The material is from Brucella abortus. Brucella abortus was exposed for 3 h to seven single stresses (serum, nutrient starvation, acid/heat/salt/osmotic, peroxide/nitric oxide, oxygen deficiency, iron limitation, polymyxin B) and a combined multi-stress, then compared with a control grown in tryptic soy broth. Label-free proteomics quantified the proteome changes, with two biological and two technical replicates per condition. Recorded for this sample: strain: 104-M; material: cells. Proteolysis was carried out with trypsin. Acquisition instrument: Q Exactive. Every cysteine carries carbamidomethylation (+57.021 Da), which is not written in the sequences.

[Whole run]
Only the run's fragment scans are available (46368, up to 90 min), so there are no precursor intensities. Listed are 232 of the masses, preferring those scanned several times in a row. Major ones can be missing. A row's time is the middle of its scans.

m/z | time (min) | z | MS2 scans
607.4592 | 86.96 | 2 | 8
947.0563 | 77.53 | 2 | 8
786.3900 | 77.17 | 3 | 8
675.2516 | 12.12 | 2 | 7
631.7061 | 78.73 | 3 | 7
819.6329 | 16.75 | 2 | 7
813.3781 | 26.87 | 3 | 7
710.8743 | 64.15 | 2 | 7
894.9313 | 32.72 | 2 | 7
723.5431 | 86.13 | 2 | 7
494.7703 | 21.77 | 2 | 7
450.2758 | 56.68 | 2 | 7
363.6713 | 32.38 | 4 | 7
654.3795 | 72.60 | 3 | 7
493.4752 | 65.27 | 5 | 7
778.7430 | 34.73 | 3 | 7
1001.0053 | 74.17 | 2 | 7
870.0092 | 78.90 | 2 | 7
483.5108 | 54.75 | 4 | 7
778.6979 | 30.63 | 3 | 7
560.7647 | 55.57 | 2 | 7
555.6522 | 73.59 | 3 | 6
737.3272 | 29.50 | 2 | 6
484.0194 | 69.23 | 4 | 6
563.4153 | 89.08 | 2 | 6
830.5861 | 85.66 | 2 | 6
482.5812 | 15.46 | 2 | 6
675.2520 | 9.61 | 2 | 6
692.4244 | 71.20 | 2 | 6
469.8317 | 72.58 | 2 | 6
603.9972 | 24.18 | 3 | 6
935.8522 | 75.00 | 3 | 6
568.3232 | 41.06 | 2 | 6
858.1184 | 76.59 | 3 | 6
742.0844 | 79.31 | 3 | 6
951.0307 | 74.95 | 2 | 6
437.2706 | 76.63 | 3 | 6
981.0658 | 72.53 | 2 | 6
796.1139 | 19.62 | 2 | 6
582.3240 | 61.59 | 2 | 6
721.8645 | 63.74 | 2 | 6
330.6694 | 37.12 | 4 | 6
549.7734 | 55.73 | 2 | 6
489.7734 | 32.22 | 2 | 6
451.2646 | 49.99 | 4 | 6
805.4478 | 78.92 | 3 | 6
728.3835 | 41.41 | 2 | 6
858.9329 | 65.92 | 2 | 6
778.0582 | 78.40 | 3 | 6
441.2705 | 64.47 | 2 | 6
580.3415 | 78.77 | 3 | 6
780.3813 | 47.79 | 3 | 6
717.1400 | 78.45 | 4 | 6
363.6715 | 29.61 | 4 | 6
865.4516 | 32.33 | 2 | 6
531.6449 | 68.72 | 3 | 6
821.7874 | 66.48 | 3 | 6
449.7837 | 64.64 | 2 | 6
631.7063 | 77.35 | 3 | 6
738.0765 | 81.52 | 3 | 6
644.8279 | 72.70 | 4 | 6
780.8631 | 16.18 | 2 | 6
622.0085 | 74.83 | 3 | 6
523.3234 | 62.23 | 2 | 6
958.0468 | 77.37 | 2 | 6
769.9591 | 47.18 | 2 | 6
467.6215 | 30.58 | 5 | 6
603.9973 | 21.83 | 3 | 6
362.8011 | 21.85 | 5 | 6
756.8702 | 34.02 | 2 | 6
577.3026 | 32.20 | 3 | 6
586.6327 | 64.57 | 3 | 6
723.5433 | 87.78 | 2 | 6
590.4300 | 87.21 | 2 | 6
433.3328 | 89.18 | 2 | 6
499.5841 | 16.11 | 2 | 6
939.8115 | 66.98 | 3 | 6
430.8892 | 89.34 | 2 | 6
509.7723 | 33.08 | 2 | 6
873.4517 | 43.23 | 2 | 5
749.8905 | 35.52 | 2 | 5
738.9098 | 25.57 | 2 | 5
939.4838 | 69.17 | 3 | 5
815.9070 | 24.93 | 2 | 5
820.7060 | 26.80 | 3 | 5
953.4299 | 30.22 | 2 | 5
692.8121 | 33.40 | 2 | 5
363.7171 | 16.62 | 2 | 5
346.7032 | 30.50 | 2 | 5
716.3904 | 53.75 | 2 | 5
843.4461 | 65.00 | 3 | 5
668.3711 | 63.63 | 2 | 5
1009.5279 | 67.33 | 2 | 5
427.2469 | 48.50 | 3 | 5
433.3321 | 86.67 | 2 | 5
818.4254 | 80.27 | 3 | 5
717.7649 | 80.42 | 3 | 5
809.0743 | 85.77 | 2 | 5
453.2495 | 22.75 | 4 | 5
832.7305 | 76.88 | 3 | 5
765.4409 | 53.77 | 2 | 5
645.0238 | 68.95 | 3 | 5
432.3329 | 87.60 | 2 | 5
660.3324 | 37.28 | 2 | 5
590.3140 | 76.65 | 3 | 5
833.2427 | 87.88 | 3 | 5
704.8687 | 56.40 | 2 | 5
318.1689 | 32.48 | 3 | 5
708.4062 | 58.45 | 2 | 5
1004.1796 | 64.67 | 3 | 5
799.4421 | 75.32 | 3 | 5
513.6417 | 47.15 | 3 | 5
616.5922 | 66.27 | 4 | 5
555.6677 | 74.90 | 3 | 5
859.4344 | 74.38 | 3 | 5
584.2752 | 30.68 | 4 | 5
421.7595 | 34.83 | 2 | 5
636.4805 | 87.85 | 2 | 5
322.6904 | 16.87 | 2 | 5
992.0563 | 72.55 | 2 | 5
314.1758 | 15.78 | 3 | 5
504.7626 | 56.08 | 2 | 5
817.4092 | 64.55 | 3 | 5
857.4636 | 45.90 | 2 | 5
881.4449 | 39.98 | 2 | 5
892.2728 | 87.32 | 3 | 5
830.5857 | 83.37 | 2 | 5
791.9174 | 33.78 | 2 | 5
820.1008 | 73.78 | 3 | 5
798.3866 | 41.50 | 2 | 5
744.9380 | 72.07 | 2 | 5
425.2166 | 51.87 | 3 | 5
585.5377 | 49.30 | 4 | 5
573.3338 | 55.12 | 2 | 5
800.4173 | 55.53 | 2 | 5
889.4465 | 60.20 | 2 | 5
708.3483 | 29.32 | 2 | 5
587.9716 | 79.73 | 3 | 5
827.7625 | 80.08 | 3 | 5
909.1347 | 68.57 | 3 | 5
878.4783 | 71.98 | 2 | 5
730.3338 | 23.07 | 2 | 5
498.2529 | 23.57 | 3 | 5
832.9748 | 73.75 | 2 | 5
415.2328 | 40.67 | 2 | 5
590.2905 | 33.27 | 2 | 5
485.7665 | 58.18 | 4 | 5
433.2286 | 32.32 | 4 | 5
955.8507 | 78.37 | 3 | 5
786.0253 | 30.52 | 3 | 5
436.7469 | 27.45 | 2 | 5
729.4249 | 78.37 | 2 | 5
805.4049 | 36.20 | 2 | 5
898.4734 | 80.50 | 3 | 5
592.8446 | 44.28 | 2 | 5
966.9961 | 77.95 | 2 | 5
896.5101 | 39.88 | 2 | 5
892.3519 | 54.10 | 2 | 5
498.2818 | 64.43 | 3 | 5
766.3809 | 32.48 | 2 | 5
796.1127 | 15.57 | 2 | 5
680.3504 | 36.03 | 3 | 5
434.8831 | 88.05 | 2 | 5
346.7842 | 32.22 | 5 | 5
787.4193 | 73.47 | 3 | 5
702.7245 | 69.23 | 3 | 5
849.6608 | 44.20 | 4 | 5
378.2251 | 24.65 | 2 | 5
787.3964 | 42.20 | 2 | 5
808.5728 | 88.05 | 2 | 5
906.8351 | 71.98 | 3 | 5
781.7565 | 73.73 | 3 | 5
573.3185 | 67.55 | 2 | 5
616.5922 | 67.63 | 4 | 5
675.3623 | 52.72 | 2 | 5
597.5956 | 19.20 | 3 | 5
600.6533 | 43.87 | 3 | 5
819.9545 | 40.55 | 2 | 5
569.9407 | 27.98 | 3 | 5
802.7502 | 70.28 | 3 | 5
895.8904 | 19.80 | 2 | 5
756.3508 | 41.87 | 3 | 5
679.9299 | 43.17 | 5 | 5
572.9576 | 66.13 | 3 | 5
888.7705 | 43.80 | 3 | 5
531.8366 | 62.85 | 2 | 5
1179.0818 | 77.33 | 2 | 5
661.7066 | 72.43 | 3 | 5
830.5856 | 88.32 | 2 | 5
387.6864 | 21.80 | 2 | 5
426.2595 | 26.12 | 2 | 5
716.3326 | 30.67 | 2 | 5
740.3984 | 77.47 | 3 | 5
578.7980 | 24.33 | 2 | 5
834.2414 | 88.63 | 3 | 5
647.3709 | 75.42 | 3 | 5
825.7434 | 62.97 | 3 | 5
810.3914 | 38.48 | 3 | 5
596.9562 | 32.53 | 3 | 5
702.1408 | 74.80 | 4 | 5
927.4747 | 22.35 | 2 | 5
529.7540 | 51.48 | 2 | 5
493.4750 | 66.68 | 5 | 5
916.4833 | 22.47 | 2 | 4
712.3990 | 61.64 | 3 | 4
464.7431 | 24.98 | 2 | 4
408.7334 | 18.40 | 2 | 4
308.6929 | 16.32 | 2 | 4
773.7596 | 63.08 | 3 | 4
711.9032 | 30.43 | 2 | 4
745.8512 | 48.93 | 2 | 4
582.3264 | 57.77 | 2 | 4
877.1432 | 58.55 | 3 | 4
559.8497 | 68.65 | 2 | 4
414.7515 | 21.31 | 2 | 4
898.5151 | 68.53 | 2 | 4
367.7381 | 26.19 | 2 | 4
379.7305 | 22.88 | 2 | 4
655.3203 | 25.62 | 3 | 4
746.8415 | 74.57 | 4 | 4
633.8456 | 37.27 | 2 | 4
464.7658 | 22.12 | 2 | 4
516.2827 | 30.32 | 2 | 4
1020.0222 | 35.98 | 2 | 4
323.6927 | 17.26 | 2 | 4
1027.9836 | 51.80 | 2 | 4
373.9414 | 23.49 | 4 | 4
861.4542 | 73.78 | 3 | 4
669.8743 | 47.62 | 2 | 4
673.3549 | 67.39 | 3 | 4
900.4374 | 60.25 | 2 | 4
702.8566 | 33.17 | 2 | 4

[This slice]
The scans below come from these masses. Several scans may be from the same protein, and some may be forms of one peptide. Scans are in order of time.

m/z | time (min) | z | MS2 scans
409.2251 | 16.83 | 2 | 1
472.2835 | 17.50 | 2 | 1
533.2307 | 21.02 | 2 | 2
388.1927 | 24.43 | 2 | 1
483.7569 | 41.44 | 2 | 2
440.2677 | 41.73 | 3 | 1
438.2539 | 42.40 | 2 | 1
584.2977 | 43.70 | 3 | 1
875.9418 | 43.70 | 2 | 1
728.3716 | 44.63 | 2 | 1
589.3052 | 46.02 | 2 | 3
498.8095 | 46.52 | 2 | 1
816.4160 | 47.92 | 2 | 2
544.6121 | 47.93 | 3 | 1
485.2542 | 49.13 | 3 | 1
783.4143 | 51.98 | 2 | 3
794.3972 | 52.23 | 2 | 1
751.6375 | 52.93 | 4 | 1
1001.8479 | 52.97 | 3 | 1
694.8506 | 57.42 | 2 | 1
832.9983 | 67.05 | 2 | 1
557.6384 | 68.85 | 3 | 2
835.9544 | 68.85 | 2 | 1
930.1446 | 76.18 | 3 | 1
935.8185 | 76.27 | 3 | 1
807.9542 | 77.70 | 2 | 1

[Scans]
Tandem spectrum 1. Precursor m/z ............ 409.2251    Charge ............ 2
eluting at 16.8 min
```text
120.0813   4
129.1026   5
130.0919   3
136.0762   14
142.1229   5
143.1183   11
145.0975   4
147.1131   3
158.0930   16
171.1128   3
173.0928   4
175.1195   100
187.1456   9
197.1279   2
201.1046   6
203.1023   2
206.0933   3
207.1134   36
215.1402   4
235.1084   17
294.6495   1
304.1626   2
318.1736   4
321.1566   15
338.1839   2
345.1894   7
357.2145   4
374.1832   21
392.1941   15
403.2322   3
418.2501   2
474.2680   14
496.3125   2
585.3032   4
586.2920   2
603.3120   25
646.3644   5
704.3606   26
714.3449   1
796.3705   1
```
Candidates, best first:
#1 ITEAVER: high, 99%
Protein: Omega-amino acid--pyruvate aminotransferase (BruAb2_0307, Q579E4)
Fragment ions: 175.1195 [y1]; 304.1626 [y2]; 403.2322 [y3]; 474.2680 [y4]; 603.3120 [y5]; 704.3606 [y6]; 215.1402 [b2]; 158.0930 [y1-NH3]; 585.3032 [y5-H2O]; 197.1279 [b2-H2O]; 187.1456 [a2]; 143.1183 [AV-CO internal]; 171.1128 [AV internal]

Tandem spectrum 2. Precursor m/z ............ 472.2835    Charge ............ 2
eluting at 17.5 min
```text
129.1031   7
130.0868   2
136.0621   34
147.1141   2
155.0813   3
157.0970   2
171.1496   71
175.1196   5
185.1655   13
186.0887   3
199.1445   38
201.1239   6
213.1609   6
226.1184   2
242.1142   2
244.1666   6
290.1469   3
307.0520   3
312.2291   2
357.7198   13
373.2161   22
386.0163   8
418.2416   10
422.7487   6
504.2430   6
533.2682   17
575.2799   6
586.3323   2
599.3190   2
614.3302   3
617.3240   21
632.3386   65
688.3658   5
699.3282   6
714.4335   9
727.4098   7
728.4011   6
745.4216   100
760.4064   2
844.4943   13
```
Candidates, best first:
#1 VVIVDRDK: high, 99%
Protein: Oxidoreductase, short-chain dehydrogenase/reductase family (BruAb2_0953, Q576U9)
Fragment ions: 147.1141 [y1]; 418.2416 [y3]; 533.2682 [y4]; 632.3386 [y5]; 745.4216 [y6]; 373.2161 [y6^2]; 844.4943 [y7]; 422.7487 [y7^2]; 199.1445 [b2]; 312.2291 [b3]; 129.1031 [y1-H2O]; 130.0868 [y1-NH3]; 614.3302 [y5-H2O]; 727.4098 [y6-H2O]; 728.4011 [y6-NH3]; 171.1496 [a2]; 185.1655 [VI-CO internal]; 213.1609 [VI internal]

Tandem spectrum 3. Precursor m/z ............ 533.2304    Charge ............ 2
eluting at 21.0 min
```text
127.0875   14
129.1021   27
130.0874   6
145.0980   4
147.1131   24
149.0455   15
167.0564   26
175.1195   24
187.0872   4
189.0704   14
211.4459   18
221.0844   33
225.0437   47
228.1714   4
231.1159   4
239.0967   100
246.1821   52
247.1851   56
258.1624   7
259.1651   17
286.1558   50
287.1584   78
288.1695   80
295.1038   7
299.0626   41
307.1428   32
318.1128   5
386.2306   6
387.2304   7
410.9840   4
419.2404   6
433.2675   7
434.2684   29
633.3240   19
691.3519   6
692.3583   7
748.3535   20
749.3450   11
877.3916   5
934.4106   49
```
Candidates, best first:
#1 MGEDSEEIR: fairly high, 90%
Protein: Oxidoreductase, short-chain dehydrogenase/reductase family (BruAb2_0953, Q576U9)
Fragment ions: 175.1195 [y1]; 633.3240 [y5]; 748.3535 [y6]; 877.3916 [y7]; 934.4106 [y8]; 189.0704 [b2]; 318.1128 [b3]

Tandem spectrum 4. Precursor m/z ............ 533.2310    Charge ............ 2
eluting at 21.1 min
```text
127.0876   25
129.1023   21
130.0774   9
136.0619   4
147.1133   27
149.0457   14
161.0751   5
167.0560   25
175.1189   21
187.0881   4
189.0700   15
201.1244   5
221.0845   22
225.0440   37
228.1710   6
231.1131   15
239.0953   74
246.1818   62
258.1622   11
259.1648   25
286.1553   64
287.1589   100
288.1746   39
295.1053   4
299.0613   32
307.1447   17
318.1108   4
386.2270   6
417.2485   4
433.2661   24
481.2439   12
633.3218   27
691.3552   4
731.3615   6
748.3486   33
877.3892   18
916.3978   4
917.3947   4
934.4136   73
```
Same precursor as scan 3 and at about the same time. The peaks in common include that scan's b2, b3, y1, y5, y6, y7 and y8.
Candidates, best first:
#1 MGEDSEEIR: high, 99%
Protein: Oxidoreductase, short-chain dehydrogenase/reductase family (BruAb2_0953, Q576U9)
Fragment ions: 175.1189 [y1]; 417.2485 [y3]; 633.3218 [y5]; 748.3486 [y6]; 877.3892 [y7]; 934.4136 [y8]; 189.0700 [b2]; 318.1108 [b3]; 916.3978 [y8-H2O]; 917.3947 [y8-NH3]; 161.0751 [a2]

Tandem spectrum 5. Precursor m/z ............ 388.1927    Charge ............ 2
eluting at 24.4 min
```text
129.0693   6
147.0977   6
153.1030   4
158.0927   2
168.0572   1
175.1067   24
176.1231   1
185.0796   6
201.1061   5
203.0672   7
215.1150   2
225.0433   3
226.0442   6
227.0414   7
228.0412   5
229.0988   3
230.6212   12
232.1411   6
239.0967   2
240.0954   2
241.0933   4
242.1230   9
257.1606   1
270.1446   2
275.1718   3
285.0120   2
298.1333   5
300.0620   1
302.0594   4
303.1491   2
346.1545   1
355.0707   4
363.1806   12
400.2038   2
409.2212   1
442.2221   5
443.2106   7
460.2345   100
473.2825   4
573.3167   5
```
Candidates, best first:
#1 DSIPMGR: high, 99%
Protein: Oxidoreductase, short-chain dehydrogenase/reductase family (BruAb2_0953, Q576U9)
Fragment ions: 232.1411 [y2]; 363.1806 [y3]; 460.2345 [y4]; 230.6212 [y4^2]; 573.3167 [y5]; 203.0672 [b2]; 158.0927 [y1-NH3]; 215.1150 [y2-NH3]; 346.1545 [y3-NH3]; 442.2221 [y4-H2O]; 443.2106 [y4-NH3]; 201.1061 [PM-CO internal]; 229.0988 [PM internal]

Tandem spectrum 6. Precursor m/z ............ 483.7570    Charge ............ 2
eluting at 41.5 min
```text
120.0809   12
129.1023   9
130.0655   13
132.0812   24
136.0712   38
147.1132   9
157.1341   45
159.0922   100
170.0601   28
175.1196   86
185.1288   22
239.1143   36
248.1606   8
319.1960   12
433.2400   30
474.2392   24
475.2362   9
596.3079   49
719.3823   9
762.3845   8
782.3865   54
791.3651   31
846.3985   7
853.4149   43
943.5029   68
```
Candidates, best first:
#1 LAWYNATK: high, 99%
Protein: Oxidoreductase, short-chain dehydrogenase/reductase family (BruAb2_0953, Q576U9)
Fragment ions: 147.1132 [y1]; 248.1606 [y2]; 319.1960 [y3]; 433.2400 [y4]; 596.3079 [y5]; 782.3865 [y6]; 853.4149 [y7]; 185.1288 [b2]; 129.1023 [y1-H2O]; 157.1341 [a2]; 475.2362 [parent-NH3^2]; 159.0922 [immonium W]

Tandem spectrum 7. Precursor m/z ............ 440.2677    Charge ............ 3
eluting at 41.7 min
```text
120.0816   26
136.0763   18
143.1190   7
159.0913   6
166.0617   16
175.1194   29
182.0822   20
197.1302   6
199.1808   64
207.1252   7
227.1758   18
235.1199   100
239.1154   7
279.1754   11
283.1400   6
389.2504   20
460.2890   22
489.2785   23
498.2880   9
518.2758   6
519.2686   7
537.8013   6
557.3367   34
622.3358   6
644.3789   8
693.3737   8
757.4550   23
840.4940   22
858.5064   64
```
Candidates, best first:
#1 LLPHTLSPATIR: high, 99%
Protein: Heat-inducible transcription repressor HrcA (hrcA, Q57FK4)
Fragment ions: 175.1194 [y1]; 389.2504 [y3]; 460.2890 [y4]; 557.3367 [y5]; 279.1754 [y5^2]; 644.3789 [y6]; 757.4550 [y7]; 858.5064 [y8]; 498.2880 [y9^2]; 227.1758 [b2]; 840.4940 [y8-H2O]; 489.2785 [y9-H2O^2]; 537.8013 [y10-H2O^2]; 199.1808 [a2]; 207.1252 [PH-CO internal]; 235.1199 [PH internal]; 239.1154 [HT internal]

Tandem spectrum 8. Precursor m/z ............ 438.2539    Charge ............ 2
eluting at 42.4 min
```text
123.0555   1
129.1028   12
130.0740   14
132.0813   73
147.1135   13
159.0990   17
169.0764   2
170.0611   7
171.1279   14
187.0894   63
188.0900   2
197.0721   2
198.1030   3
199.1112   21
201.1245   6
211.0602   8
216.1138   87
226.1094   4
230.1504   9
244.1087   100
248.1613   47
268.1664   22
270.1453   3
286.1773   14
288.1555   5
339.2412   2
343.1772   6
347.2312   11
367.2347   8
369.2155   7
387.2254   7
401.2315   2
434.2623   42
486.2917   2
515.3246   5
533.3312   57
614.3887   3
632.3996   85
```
Candidates, best first:
#1 GWVVSVTK: high, 99%
Protein: Oxidoreductase, short-chain dehydrogenase/reductase family (BruAb2_0953, Q576U9)
Fragment ions: 147.1135 [y1]; 248.1613 [y2]; 347.2312 [y3]; 434.2623 [y4]; 533.3312 [y5]; 632.3996 [y6]; 244.1087 [b2]; 343.1772 [b3]; 129.1028 [y1-H2O]; 230.1504 [y2-H2O]; 515.3246 [y5-H2O]; 614.3887 [y6-H2O]; 401.2315 [y7-NH3^2]; 216.1138 [a2]; 201.1245 [VT internal]; 268.1664 [VVS-H2O internal]; 270.1453 [SVT-H2O internal]; 286.1773 [VVS internal]; 288.1555 [SVT internal]; 387.2254 [VSVT internal]

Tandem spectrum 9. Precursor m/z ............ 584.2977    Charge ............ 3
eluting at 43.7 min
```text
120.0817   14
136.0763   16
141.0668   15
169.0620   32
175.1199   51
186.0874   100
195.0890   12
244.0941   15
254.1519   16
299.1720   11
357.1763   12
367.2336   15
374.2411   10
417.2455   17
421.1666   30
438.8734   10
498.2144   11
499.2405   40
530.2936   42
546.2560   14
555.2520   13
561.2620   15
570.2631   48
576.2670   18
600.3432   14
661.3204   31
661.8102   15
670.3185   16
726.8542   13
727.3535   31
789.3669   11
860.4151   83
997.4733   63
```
Candidates, best first:
#1 ANLLENVHAQEDIER: high, 99%
Protein: Heat-inducible transcription repressor HrcA (hrcA, Q57FK4)
Fragment ions: 175.1199 [y1]; 417.2455 [y3]; 661.3204 [y5]; 789.3669 [y6]; 860.4151 [y7]; 997.4733 [y8]; 499.2405 [y8^2]; 670.3185 [y11^2]; 726.8542 [y12^2]; 186.0874 [b2]; 299.1720 [b3]; 661.8102 [y11-NH3^2]; 169.0620 [b2-NH3]; 244.0941 [EN internal]; 357.1763 [LEN internal]

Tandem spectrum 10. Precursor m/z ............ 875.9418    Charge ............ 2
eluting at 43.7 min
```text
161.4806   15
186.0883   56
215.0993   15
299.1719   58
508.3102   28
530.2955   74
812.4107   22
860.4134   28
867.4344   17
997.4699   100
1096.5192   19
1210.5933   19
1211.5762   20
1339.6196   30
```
Same neutral mass as scan 9, at another charge and at about the same time. The peaks in common include scan 9's b2, b3, y7 and y8.
Candidates, best first:
#1 ANLLENVHAQEDIER: high, 99%
Protein: Heat-inducible transcription repressor HrcA (hrcA, Q57FK4)
Fragment ions: 860.4134 [y7]; 997.4699 [y8]; 1096.5192 [y9]; 1210.5933 [y10]; 1339.6196 [y11]; 186.0883 [b2]; 299.1719 [b3]; 867.4344 [parent-NH3^2]

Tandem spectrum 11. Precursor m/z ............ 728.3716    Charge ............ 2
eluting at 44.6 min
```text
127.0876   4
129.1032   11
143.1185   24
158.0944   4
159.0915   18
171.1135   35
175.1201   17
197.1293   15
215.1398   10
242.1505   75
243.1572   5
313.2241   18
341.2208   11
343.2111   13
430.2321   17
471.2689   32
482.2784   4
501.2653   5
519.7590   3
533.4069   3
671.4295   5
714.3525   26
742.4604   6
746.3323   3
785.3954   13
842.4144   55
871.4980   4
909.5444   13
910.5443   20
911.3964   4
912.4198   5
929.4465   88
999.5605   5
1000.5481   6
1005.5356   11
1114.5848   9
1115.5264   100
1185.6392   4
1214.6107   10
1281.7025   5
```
Candidates, best first:
#1 GLAVWSGAGADQPAR: high, 99%
Protein: Heat-inducible transcription repressor HrcA (hrcA, Q57FK4)
Fragment ions: 175.1201 [y1]; 343.2111 [y3]; 471.2689 [y4]; 714.3525 [y7]; 785.3954 [y8]; 842.4144 [y9]; 929.4465 [y10]; 1115.5264 [y11]; 1214.6107 [y12]; 171.1135 [b2]; 242.1505 [b3]; 341.2208 [b4]; 158.0944 [y1-NH3]; 912.4198 [y10-NH3]; 143.1185 [a2]; 313.2241 [a4]; 159.0915 [immonium W]

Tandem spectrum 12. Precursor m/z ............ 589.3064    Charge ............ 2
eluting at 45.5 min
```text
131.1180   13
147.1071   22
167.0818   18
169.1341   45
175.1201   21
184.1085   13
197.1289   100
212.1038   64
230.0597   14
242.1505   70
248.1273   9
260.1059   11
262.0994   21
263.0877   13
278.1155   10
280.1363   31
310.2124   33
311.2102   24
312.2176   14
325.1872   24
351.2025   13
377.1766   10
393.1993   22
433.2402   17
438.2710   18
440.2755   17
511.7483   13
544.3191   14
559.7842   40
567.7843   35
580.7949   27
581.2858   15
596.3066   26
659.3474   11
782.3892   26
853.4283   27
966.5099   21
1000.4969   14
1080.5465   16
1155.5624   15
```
Relative to scan 6, this peptide measures about 211.10 Da heavier. The peaks in common include scan 6's y4, y5, y6 and y7.
Candidates, best first:
#1 PNLAWYNATK: high, 99%
Protein: Oxidoreductase, short-chain dehydrogenase/reductase family (BruAb2_0953, Q576U9)
Fragment ions: 433.2402 [y4]; 596.3066 [y5]; 782.3892 [y6]; 853.4283 [y7]; 966.5099 [y8]; 1080.5465 [y9]; 212.1038 [b2]; 325.1872 [b3]; 184.1085 [a2]; 580.7949 [parent-NH3^2]

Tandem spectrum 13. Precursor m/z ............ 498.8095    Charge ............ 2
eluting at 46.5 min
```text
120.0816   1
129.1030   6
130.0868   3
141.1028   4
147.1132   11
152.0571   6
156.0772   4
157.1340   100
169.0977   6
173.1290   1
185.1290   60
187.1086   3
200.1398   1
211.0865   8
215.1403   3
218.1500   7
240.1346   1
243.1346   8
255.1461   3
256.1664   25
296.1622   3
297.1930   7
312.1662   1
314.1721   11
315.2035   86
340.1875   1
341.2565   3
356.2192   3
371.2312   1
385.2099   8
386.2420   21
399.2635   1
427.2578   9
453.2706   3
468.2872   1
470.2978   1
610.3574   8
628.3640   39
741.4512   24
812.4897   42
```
Candidates, best first:
#1 ALAIELAPAK: high, 99%
Protein: Oxidoreductase, short-chain dehydrogenase/reductase family (BruAb2_0953, Q576U9)
Fragment ions: 147.1132 [y1]; 218.1500 [y2]; 315.2035 [y3]; 386.2420 [y4]; 628.3640 [y6]; 741.4512 [y7]; 371.2312 [y7^2]; 812.4897 [y8]; 185.1290 [b2]; 256.1664 [b3]; 129.1030 [y1-H2O]; 130.0868 [y1-NH3]; 200.1398 [y2-H2O]; 297.1930 [y3-H2O]; 610.3574 [y6-H2O]; 157.1340 [a2]; 141.1028 [AP-CO internal]; 169.0977 [AP internal]; 215.1403 [IE-CO internal]; 240.1346 [APA internal]; 243.1346 [IE internal]; 296.1622 [AIE-H2O internal]; 314.1721 [AIE internal]; 356.2192 [IEL internal]; 427.2578 [LAIE internal]

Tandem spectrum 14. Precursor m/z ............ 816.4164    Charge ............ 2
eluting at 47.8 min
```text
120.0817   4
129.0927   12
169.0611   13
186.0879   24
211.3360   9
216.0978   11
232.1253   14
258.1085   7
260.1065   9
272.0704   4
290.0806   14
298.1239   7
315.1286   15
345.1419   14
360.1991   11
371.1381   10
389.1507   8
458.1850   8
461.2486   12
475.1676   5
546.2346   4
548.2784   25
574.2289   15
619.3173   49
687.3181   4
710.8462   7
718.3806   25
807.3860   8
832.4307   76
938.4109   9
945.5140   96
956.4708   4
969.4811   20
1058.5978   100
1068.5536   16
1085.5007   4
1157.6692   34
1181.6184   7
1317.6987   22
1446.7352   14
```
Candidates, best first:
#1 GQECVILNVASTGAGR: high, 99%
Protein: Oxidoreductase, short-chain dehydrogenase/reductase family (BruAb2_0953, Q576U9)
Fragment ions: 360.1991 [y4]; 461.2486 [y5]; 548.2784 [y6]; 619.3173 [y7]; 718.3806 [y8]; 832.4307 [y9]; 945.5140 [y10]; 1058.5978 [y11]; 1157.6692 [y12]; 1317.6987 [y13]; 1446.7352 [y14]; 186.0879 [b2]; 315.1286 [b3]; 475.1676 [b4]; 574.2289 [b5]; 687.3181 [b6]; 169.0611 [b2-NH3]; 546.2346 [a5]; 258.1085 [QE internal]; 260.1065 [CV internal]; 272.0704 [EC-H2O internal]; 290.0806 [EC internal]; 371.1381 [ECV-H2O internal]; 389.1507 [ECV internal]

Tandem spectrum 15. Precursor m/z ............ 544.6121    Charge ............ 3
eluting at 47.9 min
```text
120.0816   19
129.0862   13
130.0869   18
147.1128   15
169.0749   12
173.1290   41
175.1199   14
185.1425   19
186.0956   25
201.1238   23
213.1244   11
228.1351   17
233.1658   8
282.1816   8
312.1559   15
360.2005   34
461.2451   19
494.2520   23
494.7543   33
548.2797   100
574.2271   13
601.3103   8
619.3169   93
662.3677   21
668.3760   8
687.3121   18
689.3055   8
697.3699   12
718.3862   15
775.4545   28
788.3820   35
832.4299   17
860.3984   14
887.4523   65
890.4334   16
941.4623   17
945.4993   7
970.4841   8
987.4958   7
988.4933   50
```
The same neutral mass as scan 14, at another charge and at about the same time. The peaks in common include that scan's b6, y4, y5, y6, y7, y8, y9 and y10.
Candidates, best first:
#1 GQECVILNVASTGAGR: high, 99%
Protein: Oxidoreductase, short-chain dehydrogenase/reductase family (BruAb2_0953, Q576U9)
Fragment ions: 175.1199 [y1]; 360.2005 [y4]; 461.2451 [y5]; 548.2797 [y6]; 619.3169 [y7]; 718.3862 [y8]; 832.4299 [y9]; 945.4993 [y10]; 574.2271 [b5]; 687.3121 [b6]; 601.3103 [y7-H2O]

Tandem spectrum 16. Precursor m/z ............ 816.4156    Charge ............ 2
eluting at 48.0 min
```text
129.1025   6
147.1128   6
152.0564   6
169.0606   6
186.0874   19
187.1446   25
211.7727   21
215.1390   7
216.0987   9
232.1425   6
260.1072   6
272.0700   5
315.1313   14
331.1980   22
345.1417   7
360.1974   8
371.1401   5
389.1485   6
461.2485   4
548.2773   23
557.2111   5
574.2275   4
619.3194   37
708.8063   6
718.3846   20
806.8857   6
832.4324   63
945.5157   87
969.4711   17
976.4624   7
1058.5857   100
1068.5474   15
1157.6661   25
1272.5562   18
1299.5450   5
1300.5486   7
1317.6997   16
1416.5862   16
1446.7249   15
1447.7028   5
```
The same precursor as scan 14 and at about the same time. Recurring here: that scan's y7, y8, y9, y10, y11, y12, y13 and y14.
Candidates, best first:
#1 GQECVILNVASTGAGR: high, 99%
Protein: Oxidoreductase, short-chain dehydrogenase/reductase family (BruAb2_0953, Q576U9)
Fragment ions: 232.1425 [y2]; 360.1974 [y4]; 461.2485 [y5]; 548.2773 [y6]; 619.3194 [y7]; 718.3846 [y8]; 832.4324 [y9]; 945.5157 [y10]; 1058.5857 [y11]; 1157.6661 [y12]; 1317.6997 [y13]; 1446.7249 [y14]; 186.0874 [b2]; 315.1313 [b3]; 574.2275 [b5]; 169.0606 [b2-NH3]; 557.2111 [b5-NH3]; 260.1072 [CV internal]; 371.1401 [ECV-H2O internal]; 389.1485 [ECV internal]

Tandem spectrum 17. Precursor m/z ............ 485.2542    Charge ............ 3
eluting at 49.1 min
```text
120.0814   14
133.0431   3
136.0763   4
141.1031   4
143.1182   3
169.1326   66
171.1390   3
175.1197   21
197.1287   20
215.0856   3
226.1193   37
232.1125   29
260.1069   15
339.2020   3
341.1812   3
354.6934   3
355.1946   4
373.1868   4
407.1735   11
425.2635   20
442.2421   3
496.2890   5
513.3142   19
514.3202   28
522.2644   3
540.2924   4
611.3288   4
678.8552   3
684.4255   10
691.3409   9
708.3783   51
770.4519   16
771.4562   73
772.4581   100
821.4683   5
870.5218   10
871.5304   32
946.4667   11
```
Candidates, best first:
#1 CVFPQIPADHLR selected as M+1: high, 99%
Protein: Omega-amino acid--pyruvate aminotransferase (BruAb2_0307, Q579E4)
Fragment ions: 175.1197 [y1]; 425.2635 [y3]; 540.2924 [y4]; 611.3288 [y5]; 708.3783 [y6]; 354.6934 [y6^2]; 821.4683 [y7]; 260.1069 [b2]; 407.1735 [b3]; 133.0431 [a1]; 232.1125 [a2]; 339.2020 [PQI internal]; 373.1868 [FPQ internal]; 120.0814 [immonium F]; 355.1946 [y6^2 isotope]

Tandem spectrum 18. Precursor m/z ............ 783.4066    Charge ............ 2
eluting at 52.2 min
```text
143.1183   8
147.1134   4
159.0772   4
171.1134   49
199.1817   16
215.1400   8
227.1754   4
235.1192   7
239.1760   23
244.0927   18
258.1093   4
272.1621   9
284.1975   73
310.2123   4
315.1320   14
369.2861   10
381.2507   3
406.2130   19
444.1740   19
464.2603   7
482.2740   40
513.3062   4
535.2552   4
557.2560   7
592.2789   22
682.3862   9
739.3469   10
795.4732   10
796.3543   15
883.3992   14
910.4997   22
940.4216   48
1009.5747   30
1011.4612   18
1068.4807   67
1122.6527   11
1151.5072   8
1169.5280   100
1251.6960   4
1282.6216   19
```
Candidates, best first:
#1 VALITGAGSGFGEGMAK: high, 99%
Protein: Oxidoreductase, short-chain dehydrogenase/reductase family (BruAb2_0953, Q576U9)
Fragment ions: 147.1134 [y1]; 406.2130 [y4]; 535.2552 [y5]; 592.2789 [y6]; 739.3469 [y7]; 883.3992 [y9]; 940.4216 [y10]; 1011.4612 [y11]; 1068.4807 [y12]; 1169.5280 [y13]; 1282.6216 [y14]; 171.1134 [b2]; 284.1975 [b3]; 143.1183 [a2]; 159.0772 [TG internal]; 199.1817 [LI-CO internal]; 215.1400 [IT internal]; 227.1754 [LI internal]; 272.1621 [ITG internal]
Likely interfering peptide: DAGAEIVDISLPHTK (2+), giving 244.0927 [b3]; 315.1320 [b4]; 444.1740 [b5]; 482.2740 [y4]; 557.2560 [b6]; 682.3862 [y6]; 795.4732 [y7]; 910.4997 [y8]; 1009.5747 [y9]; 1122.6527 [y10]; 1251.6960 [y11]

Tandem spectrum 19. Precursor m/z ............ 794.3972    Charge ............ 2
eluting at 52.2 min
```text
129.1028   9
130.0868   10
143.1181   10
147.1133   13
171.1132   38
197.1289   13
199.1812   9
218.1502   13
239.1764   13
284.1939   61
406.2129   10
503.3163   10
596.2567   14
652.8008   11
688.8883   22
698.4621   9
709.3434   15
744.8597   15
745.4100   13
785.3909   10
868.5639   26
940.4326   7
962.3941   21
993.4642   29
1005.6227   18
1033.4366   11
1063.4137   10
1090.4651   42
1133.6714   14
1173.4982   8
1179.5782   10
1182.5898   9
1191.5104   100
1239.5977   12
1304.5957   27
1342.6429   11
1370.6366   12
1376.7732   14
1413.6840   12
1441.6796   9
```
Against scan 18, this peptide measures about 21.98 Da heavier. The peaks in common include that scan's b2, b3, y1 and y4. Moved by the same mass: that scan's y10 to 962.3941, y11 to 1033.4366, y12 to 1090.4651, y13 to 1191.5104, y14 to 1304.5957.
Candidates, best first:
#1 VALITGAGSGFGEGMAK, carrying a sodium ion in place of a proton (+21.982 Da) at an undetermined site: fairly high, 90%
Protein: Oxidoreductase, short-chain dehydrogenase/reductase family (BruAb2_0953, Q576U9)
Fragment ions: 147.1133 [y1]; 218.1502 [y2]; 406.2129 [y4]; 962.3941 [y10]; 1033.4366 [y11]; 1090.4651 [y12]; 1191.5104 [y13]; 596.2567 [y13^2]; 1304.5957 [y14]; 652.8008 [y14^2]; 709.3434 [y15^2]; 744.8597 [y16^2]; 171.1132 [b2]; 284.1939 [b3]; 1182.5898 [b13]; 1239.5977 [b14]; 1370.6366 [b15]; 1441.6796 [b16]; 129.1028 [y1-H2O]; 130.0868 [y1-NH3]; 1173.4982 [y13-H2O]; 143.1181 [a2]; 1342.6429 [a15]; 1413.6840 [a16]; 785.3909 [parent-H2O^2]

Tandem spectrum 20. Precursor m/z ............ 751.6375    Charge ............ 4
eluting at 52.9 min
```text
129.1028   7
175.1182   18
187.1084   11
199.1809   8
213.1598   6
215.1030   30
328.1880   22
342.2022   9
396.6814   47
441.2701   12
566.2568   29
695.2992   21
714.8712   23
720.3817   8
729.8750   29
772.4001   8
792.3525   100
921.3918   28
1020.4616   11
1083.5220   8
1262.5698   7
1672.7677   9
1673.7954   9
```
Candidates, best first:
#1 VDILVNNAGIGHKPQNAELVEPEEFDR: fairly high, 90%
Protein: Oxidoreductase, short-chain dehydrogenase/reductase family (BruAb2_0953, Q576U9)
Fragment ions: 175.1182 [y1]; 566.2568 [y4]; 695.2992 [y5]; 792.3525 [y6]; 396.6814 [y6^2]; 921.3918 [y7]; 1020.4616 [y8]; 1262.5698 [y10]; 1672.7677 [y14]; 215.1030 [b2]; 328.1880 [b3]; 441.2701 [b4]; 187.1084 [a2]; 213.1598 [LV internal]; 342.2022 [DIL internal]

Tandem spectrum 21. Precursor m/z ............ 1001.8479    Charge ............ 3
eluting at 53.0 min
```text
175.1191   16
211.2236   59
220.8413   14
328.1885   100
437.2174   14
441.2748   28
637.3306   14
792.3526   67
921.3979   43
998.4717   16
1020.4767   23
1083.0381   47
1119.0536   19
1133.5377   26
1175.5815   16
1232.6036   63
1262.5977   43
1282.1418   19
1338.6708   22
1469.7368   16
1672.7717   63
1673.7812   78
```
The same neutral mass as scan 20, at another charge and at about the same time. Recurring here: that scan's b3, b4, y1, y6, y7, y8, y10 and y14.
Candidates, best first:
#1 VDILVNNAGIGHKPQNAELVEPEEFDR: high, 99%
Protein: Oxidoreductase, short-chain dehydrogenase/reductase family (BruAb2_0953, Q576U9)
Fragment ions: 175.1191 [y1]; 437.2174 [y3]; 792.3526 [y6]; 921.3979 [y7]; 1020.4767 [y8]; 1133.5377 [y9]; 1262.5977 [y10]; 1672.7717 [y14]; 1083.0381 [y19^2]; 1175.5815 [y21^2]; 1232.6036 [y22^2]; 1282.1418 [y23^2]; 1338.6708 [y24^2]; 328.1885 [b3]; 441.2748 [b4]; 1673.7812 [y14 isotope]

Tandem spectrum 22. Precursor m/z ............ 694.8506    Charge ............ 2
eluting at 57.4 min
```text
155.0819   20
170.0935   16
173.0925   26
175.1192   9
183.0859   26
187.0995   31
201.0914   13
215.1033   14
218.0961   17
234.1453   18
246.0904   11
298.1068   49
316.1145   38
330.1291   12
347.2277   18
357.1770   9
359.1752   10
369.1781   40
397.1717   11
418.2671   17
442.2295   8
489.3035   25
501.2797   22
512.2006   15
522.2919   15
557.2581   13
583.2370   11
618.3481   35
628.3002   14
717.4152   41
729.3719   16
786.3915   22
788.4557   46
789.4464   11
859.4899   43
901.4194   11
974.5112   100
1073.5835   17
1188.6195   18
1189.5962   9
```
Candidates, best first:
#1 EADVDAAVEAALSK: high, 99%
Protein: Oxidoreductase, short-chain dehydrogenase/reductase family (BruAb2_0953, Q576U9)
Fragment ions: 234.1453 [y2]; 347.2277 [y3]; 418.2671 [y4]; 489.3035 [y5]; 618.3481 [y6]; 717.4152 [y7]; 788.4557 [y8]; 859.4899 [y9]; 974.5112 [y10]; 1073.5835 [y11]; 1188.6195 [y12]; 316.1145 [b3]; 298.1068 [b3-H2O]; 397.1717 [b4-H2O]; 512.2006 [b5-H2O]; 583.2370 [b6-H2O]; 173.0925 [a2]; 215.1033 [DV internal]; 330.1291 [DVD internal]; 357.1770 [VDAA internal]

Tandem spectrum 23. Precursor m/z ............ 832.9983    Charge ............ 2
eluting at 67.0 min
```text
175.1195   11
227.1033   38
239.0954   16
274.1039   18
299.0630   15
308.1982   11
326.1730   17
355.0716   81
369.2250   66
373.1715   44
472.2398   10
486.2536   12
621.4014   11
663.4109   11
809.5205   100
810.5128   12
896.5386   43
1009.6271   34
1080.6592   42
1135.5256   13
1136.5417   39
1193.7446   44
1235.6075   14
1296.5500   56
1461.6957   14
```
Candidates, best first:
#1 VTGDVIALSPPLIIEK: fairly high, 90%
Protein: Omega-amino acid--pyruvate aminotransferase (BruAb2_0307, Q579E4)
Fragment ions: 809.5205 [y7]; 896.5386 [y8]; 1009.6271 [y9]; 1080.6592 [y10]; 1193.7446 [y11]; 373.1715 [b4]; 472.2398 [b5]; 274.1039 [TGD internal]; 308.1982 [PPL internal]; 663.4109 [PPLIIE internal]

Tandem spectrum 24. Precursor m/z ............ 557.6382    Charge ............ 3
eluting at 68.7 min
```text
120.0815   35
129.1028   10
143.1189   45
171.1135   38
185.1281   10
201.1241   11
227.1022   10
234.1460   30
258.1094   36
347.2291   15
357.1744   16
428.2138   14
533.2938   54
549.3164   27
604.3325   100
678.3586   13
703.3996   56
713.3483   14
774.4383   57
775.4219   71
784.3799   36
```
Candidates, best first:
#1 VAGEIGDAALAVAADISK: high, 99%
Protein: Oxidoreductase, short-chain dehydrogenase/reductase family (BruAb2_0953, Q576U9)
Fragment ions: 234.1460 [y2]; 347.2291 [y3]; 533.2938 [y5]; 604.3325 [y6]; 703.3996 [y7]; 774.4383 [y8]; 171.1135 [b2]; 357.1744 [b4]; 713.3483 [b8]; 784.3799 [b9]; 129.1028 [y1-H2O]; 143.1189 [a2]; 185.1281 [AL internal]; 201.1241 [IS internal]; 258.1094 [AGE internal]

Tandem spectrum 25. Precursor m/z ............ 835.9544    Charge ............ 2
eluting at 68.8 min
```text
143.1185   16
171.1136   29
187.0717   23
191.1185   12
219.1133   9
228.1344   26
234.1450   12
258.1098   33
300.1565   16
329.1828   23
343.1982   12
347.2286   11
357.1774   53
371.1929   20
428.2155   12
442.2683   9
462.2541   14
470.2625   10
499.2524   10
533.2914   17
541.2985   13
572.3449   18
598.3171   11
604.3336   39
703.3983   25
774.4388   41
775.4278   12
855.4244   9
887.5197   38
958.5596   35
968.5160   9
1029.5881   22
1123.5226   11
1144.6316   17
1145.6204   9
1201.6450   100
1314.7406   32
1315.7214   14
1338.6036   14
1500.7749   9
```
Same neutral mass as scan 24, in a different charge state and at about the same time. Shared peaks include that scan's b2, b4, y2, y3, y5, y6, y7 and y8.
Candidates, best first:
#1 VAGEIGDAALAVAADISK: high, 99%
Protein: Oxidoreductase, short-chain dehydrogenase/reductase family (BruAb2_0953, Q576U9)
Fragment ions: 234.1450 [y2]; 347.2286 [y3]; 462.2541 [y4]; 533.2914 [y5]; 604.3336 [y6]; 703.3983 [y7]; 774.4388 [y8]; 887.5197 [y9]; 958.5596 [y10]; 1029.5881 [y11]; 1144.6316 [y12]; 1201.6450 [y13]; 1314.7406 [y14]; 1500.7749 [y16]; 171.1136 [b2]; 228.1344 [b3]; 357.1774 [b4]; 470.2625 [b5]; 968.5160 [b11]; 143.1185 [a2]; 329.1828 [a4]; 442.2683 [a5]; 187.0717 [GE internal]; 258.1098 [AGE internal]; 300.1565 [GEI internal]; 371.1929 [AGEI internal]

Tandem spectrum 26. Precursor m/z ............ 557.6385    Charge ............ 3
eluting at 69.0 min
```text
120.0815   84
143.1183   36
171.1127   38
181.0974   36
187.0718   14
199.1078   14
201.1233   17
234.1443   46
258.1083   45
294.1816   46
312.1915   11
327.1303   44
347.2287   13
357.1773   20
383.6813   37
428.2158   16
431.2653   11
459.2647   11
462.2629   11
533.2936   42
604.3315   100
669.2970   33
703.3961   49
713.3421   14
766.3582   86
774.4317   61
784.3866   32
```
Same neutral mass as scan 25, at another charge and at about the same time. Shared peaks include scan 25's b4, y2, y3, y4, y5, y6, y7 and y8.
Candidates, best first:
#1 VAGEIGDAALAVAADISK: high, 99%
Protein: Oxidoreductase, short-chain dehydrogenase/reductase family (BruAb2_0953, Q576U9)
Fragment ions: 234.1443 [y2]; 347.2287 [y3]; 462.2629 [y4]; 533.2936 [y5]; 604.3315 [y6]; 703.3961 [y7]; 774.4317 [y8]; 171.1127 [b2]; 357.1773 [b4]; 713.3421 [b8]; 784.3866 [b9]; 143.1183 [a2]; 187.0718 [GE internal]; 201.1233 [IS internal]; 258.1083 [AGE internal]

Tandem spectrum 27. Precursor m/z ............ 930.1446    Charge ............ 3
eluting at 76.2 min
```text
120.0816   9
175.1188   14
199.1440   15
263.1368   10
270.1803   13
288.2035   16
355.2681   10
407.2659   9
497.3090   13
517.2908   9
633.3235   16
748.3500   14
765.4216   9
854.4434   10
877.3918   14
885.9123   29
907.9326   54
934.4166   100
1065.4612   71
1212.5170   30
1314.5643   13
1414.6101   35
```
Compared with scan 4, this peptide measures about 1722.96 Da heavier. Shared peaks include that scan's y1, y5, y6, y7 and y8.
Candidates, best first:
#1 VVALNPVAGETPLLTTFMGEDSEEIR: fairly high, 90%
Protein: Oxidoreductase, short-chain dehydrogenase/reductase family (BruAb2_0953, Q576U9)
Fragment ions: 175.1188 [y1]; 288.2035 [y2]; 633.3235 [y5]; 748.3500 [y6]; 877.3918 [y7]; 934.4166 [y8]; 1065.4612 [y9]; 1212.5170 [y10]; 1414.6101 [y12]; 199.1440 [b2]; 270.1803 [b3]; 497.3090 [b5]; 120.0816 [immonium F]

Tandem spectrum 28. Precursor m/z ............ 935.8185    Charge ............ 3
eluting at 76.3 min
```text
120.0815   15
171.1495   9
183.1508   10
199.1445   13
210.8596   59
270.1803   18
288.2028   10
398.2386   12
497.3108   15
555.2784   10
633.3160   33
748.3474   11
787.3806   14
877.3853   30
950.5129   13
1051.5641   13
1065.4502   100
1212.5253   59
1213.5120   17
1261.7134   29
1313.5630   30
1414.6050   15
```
Candidates, best first:
#1 VVALNPVAGETP[Oxidation]LLTTFMGEDSEEIR selected as M+1: medium, 75%
#2 VVALNP[Oxidation]VAGETPLLTTFMGEDSEEIR selected as M+1: very low, 15%
Too few site-determining ions to place the modification firmly.
Protein: Oxidoreductase, short-chain dehydrogenase/reductase family (BruAb2_0953, Q576U9)
Fragment ions for the first candidate: 288.2028 [y2]; 633.3160 [y5]; 748.3474 [y6]; 877.3853 [y7]; 1065.4502 [y9]; 1212.5253 [y10]; 1313.5630 [y11]; 1414.6050 [y12]; 199.1445 [b2]; 270.1803 [b3]; 497.3108 [b5]; 950.5129 [b10]; 1051.5641 [b11]; 171.1495 [a2]; 398.2386 [VALN internal]; 555.2784 [PVAGET internal]; 120.0815 [immonium F]

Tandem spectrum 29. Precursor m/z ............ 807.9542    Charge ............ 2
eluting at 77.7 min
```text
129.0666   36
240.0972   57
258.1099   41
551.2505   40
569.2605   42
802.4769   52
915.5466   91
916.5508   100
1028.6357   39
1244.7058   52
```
Candidates, best first:
#1 EQIDTIISVLGDAIK: fairly high, 90%
Protein: Omega-amino acid--pyruvate aminotransferase (BruAb2_0307, Q579E4)
Fragment ions: 802.4769 [y8]; 915.5466 [y9]; 1028.6357 [y10]; 1244.7058 [y12]; 258.1099 [b2]; 240.0972 [b2-H2O]; 569.2605 [b5-H2O]; 916.5508 [y9 isotope]

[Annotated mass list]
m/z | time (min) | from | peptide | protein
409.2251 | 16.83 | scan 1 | ITEAVER | Omega-amino acid--pyruvate aminotransferase (Q579E4)
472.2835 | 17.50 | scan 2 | VVIVDRDK | Oxidoreductase, short-chain dehydrogenase/reductase family (Q576U9)
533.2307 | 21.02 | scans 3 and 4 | MGEDSEEIR | Oxidoreductase, short-chain dehydrogenase/reductase family (Q576U9)
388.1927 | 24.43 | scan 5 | DSIPMGR | Oxidoreductase, short-chain dehydrogenase/reductase family (Q576U9)
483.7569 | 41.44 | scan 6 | LAWYNATK | Oxidoreductase, short-chain dehydrogenase/reductase family (Q576U9)
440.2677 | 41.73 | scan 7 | LLPHTLSPATIR | hrcA
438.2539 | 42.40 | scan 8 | GWVVSVTK | Oxidoreductase, short-chain dehydrogenase/reductase family (Q576U9)
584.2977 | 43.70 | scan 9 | ANLLENVHAQEDIER | hrcA
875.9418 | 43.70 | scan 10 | ANLLENVHAQEDIER | hrcA
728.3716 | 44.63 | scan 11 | GLAVWSGAGADQPAR | hrcA
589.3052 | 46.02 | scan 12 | PNLAWYNATK | Oxidoreductase, short-chain dehydrogenase/reductase family (Q576U9)
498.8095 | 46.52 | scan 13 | ALAIELAPAK | Oxidoreductase, short-chain dehydrogenase/reductase family (Q576U9)
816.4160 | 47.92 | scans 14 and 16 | GQECVILNVASTGAGR | Oxidoreductase, short-chain dehydrogenase/reductase family (Q576U9)
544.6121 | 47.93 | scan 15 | GQECVILNVASTGAGR | Oxidoreductase, short-chain dehydrogenase/reductase family (Q576U9)
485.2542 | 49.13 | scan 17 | CVFPQIPADHLR selected as M+1 | Omega-amino acid--pyruvate aminotransferase (Q579E4)
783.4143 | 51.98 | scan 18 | VALITGAGSGFGEGMAK | Oxidoreductase, short-chain dehydrogenase/reductase family (Q576U9)
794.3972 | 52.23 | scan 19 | VALITGAGSGFGEGMAK with a sodium ion in place of a proton (+21.982 Da) (unlocalised) | Oxidoreductase, short-chain dehydrogenase/reductase family (Q576U9)
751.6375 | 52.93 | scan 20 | VDILVNNAGIGHKPQNAELVEPEEFDR | Oxidoreductase, short-chain dehydrogenase/reductase family (Q576U9)
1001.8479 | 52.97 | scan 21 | VDILVNNAGIGHKPQNAELVEPEEFDR | Oxidoreductase, short-chain dehydrogenase/reductase family (Q576U9)
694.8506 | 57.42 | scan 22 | EADVDAAVEAALSK | Oxidoreductase, short-chain dehydrogenase/reductase family (Q576U9)
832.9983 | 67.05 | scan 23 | VTGDVIALSPPLIIEK | Omega-amino acid--pyruvate aminotransferase (Q579E4)
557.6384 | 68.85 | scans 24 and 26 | VAGEIGDAALAVAADISK | Oxidoreductase, short-chain dehydrogenase/reductase family (Q576U9)
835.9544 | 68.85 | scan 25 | VAGEIGDAALAVAADISK | Oxidoreductase, short-chain dehydrogenase/reductase family (Q576U9)
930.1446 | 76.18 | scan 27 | VVALNPVAGETPLLTTFMGEDSEEIR | Oxidoreductase, short-chain dehydrogenase/reductase family (Q576U9)
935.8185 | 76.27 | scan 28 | VVALNPVAGETP[Oxidation]LLTTFMGEDSEEIR selected as M+1 (site uncertain) | Oxidoreductase, short-chain dehydrogenase/reductase family (Q576U9)
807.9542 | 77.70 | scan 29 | EQIDTIISVLGDAIK | Omega-amino acid--pyruvate aminotransferase (Q579E4)

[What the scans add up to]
- Scans 1, 17, 23 and 29: 4 peptides of Omega-amino acid--pyruvate aminotransferase (BruAb2_0307, Q579E4). These scans cover residues 65-71, 168-179 and 409-439 of its 442 residues.
- Scans 2, 3, 4, 5, 6, 8, 12, 13, 14, 15, 16, 18, 19, 20, 21, 22, 24, 25, 26, 27 and 28: 13 peptides of Oxidoreductase, short-chain dehydrogenase/reductase family (BruAb2_0953, Q576U9). These scans cover residues 7-23, 32-39, 45-76, 80-106, 133-148, 151-178, 181-206 and 211-217 of its 252 residues.
- Scans 7, 9, 10 and 11: 3 peptides of Heat-inducible transcription repressor HrcA (hrcA, Q57FK4). These scans cover residues 61-72, 249-263 and 270-284 of its 374 residues.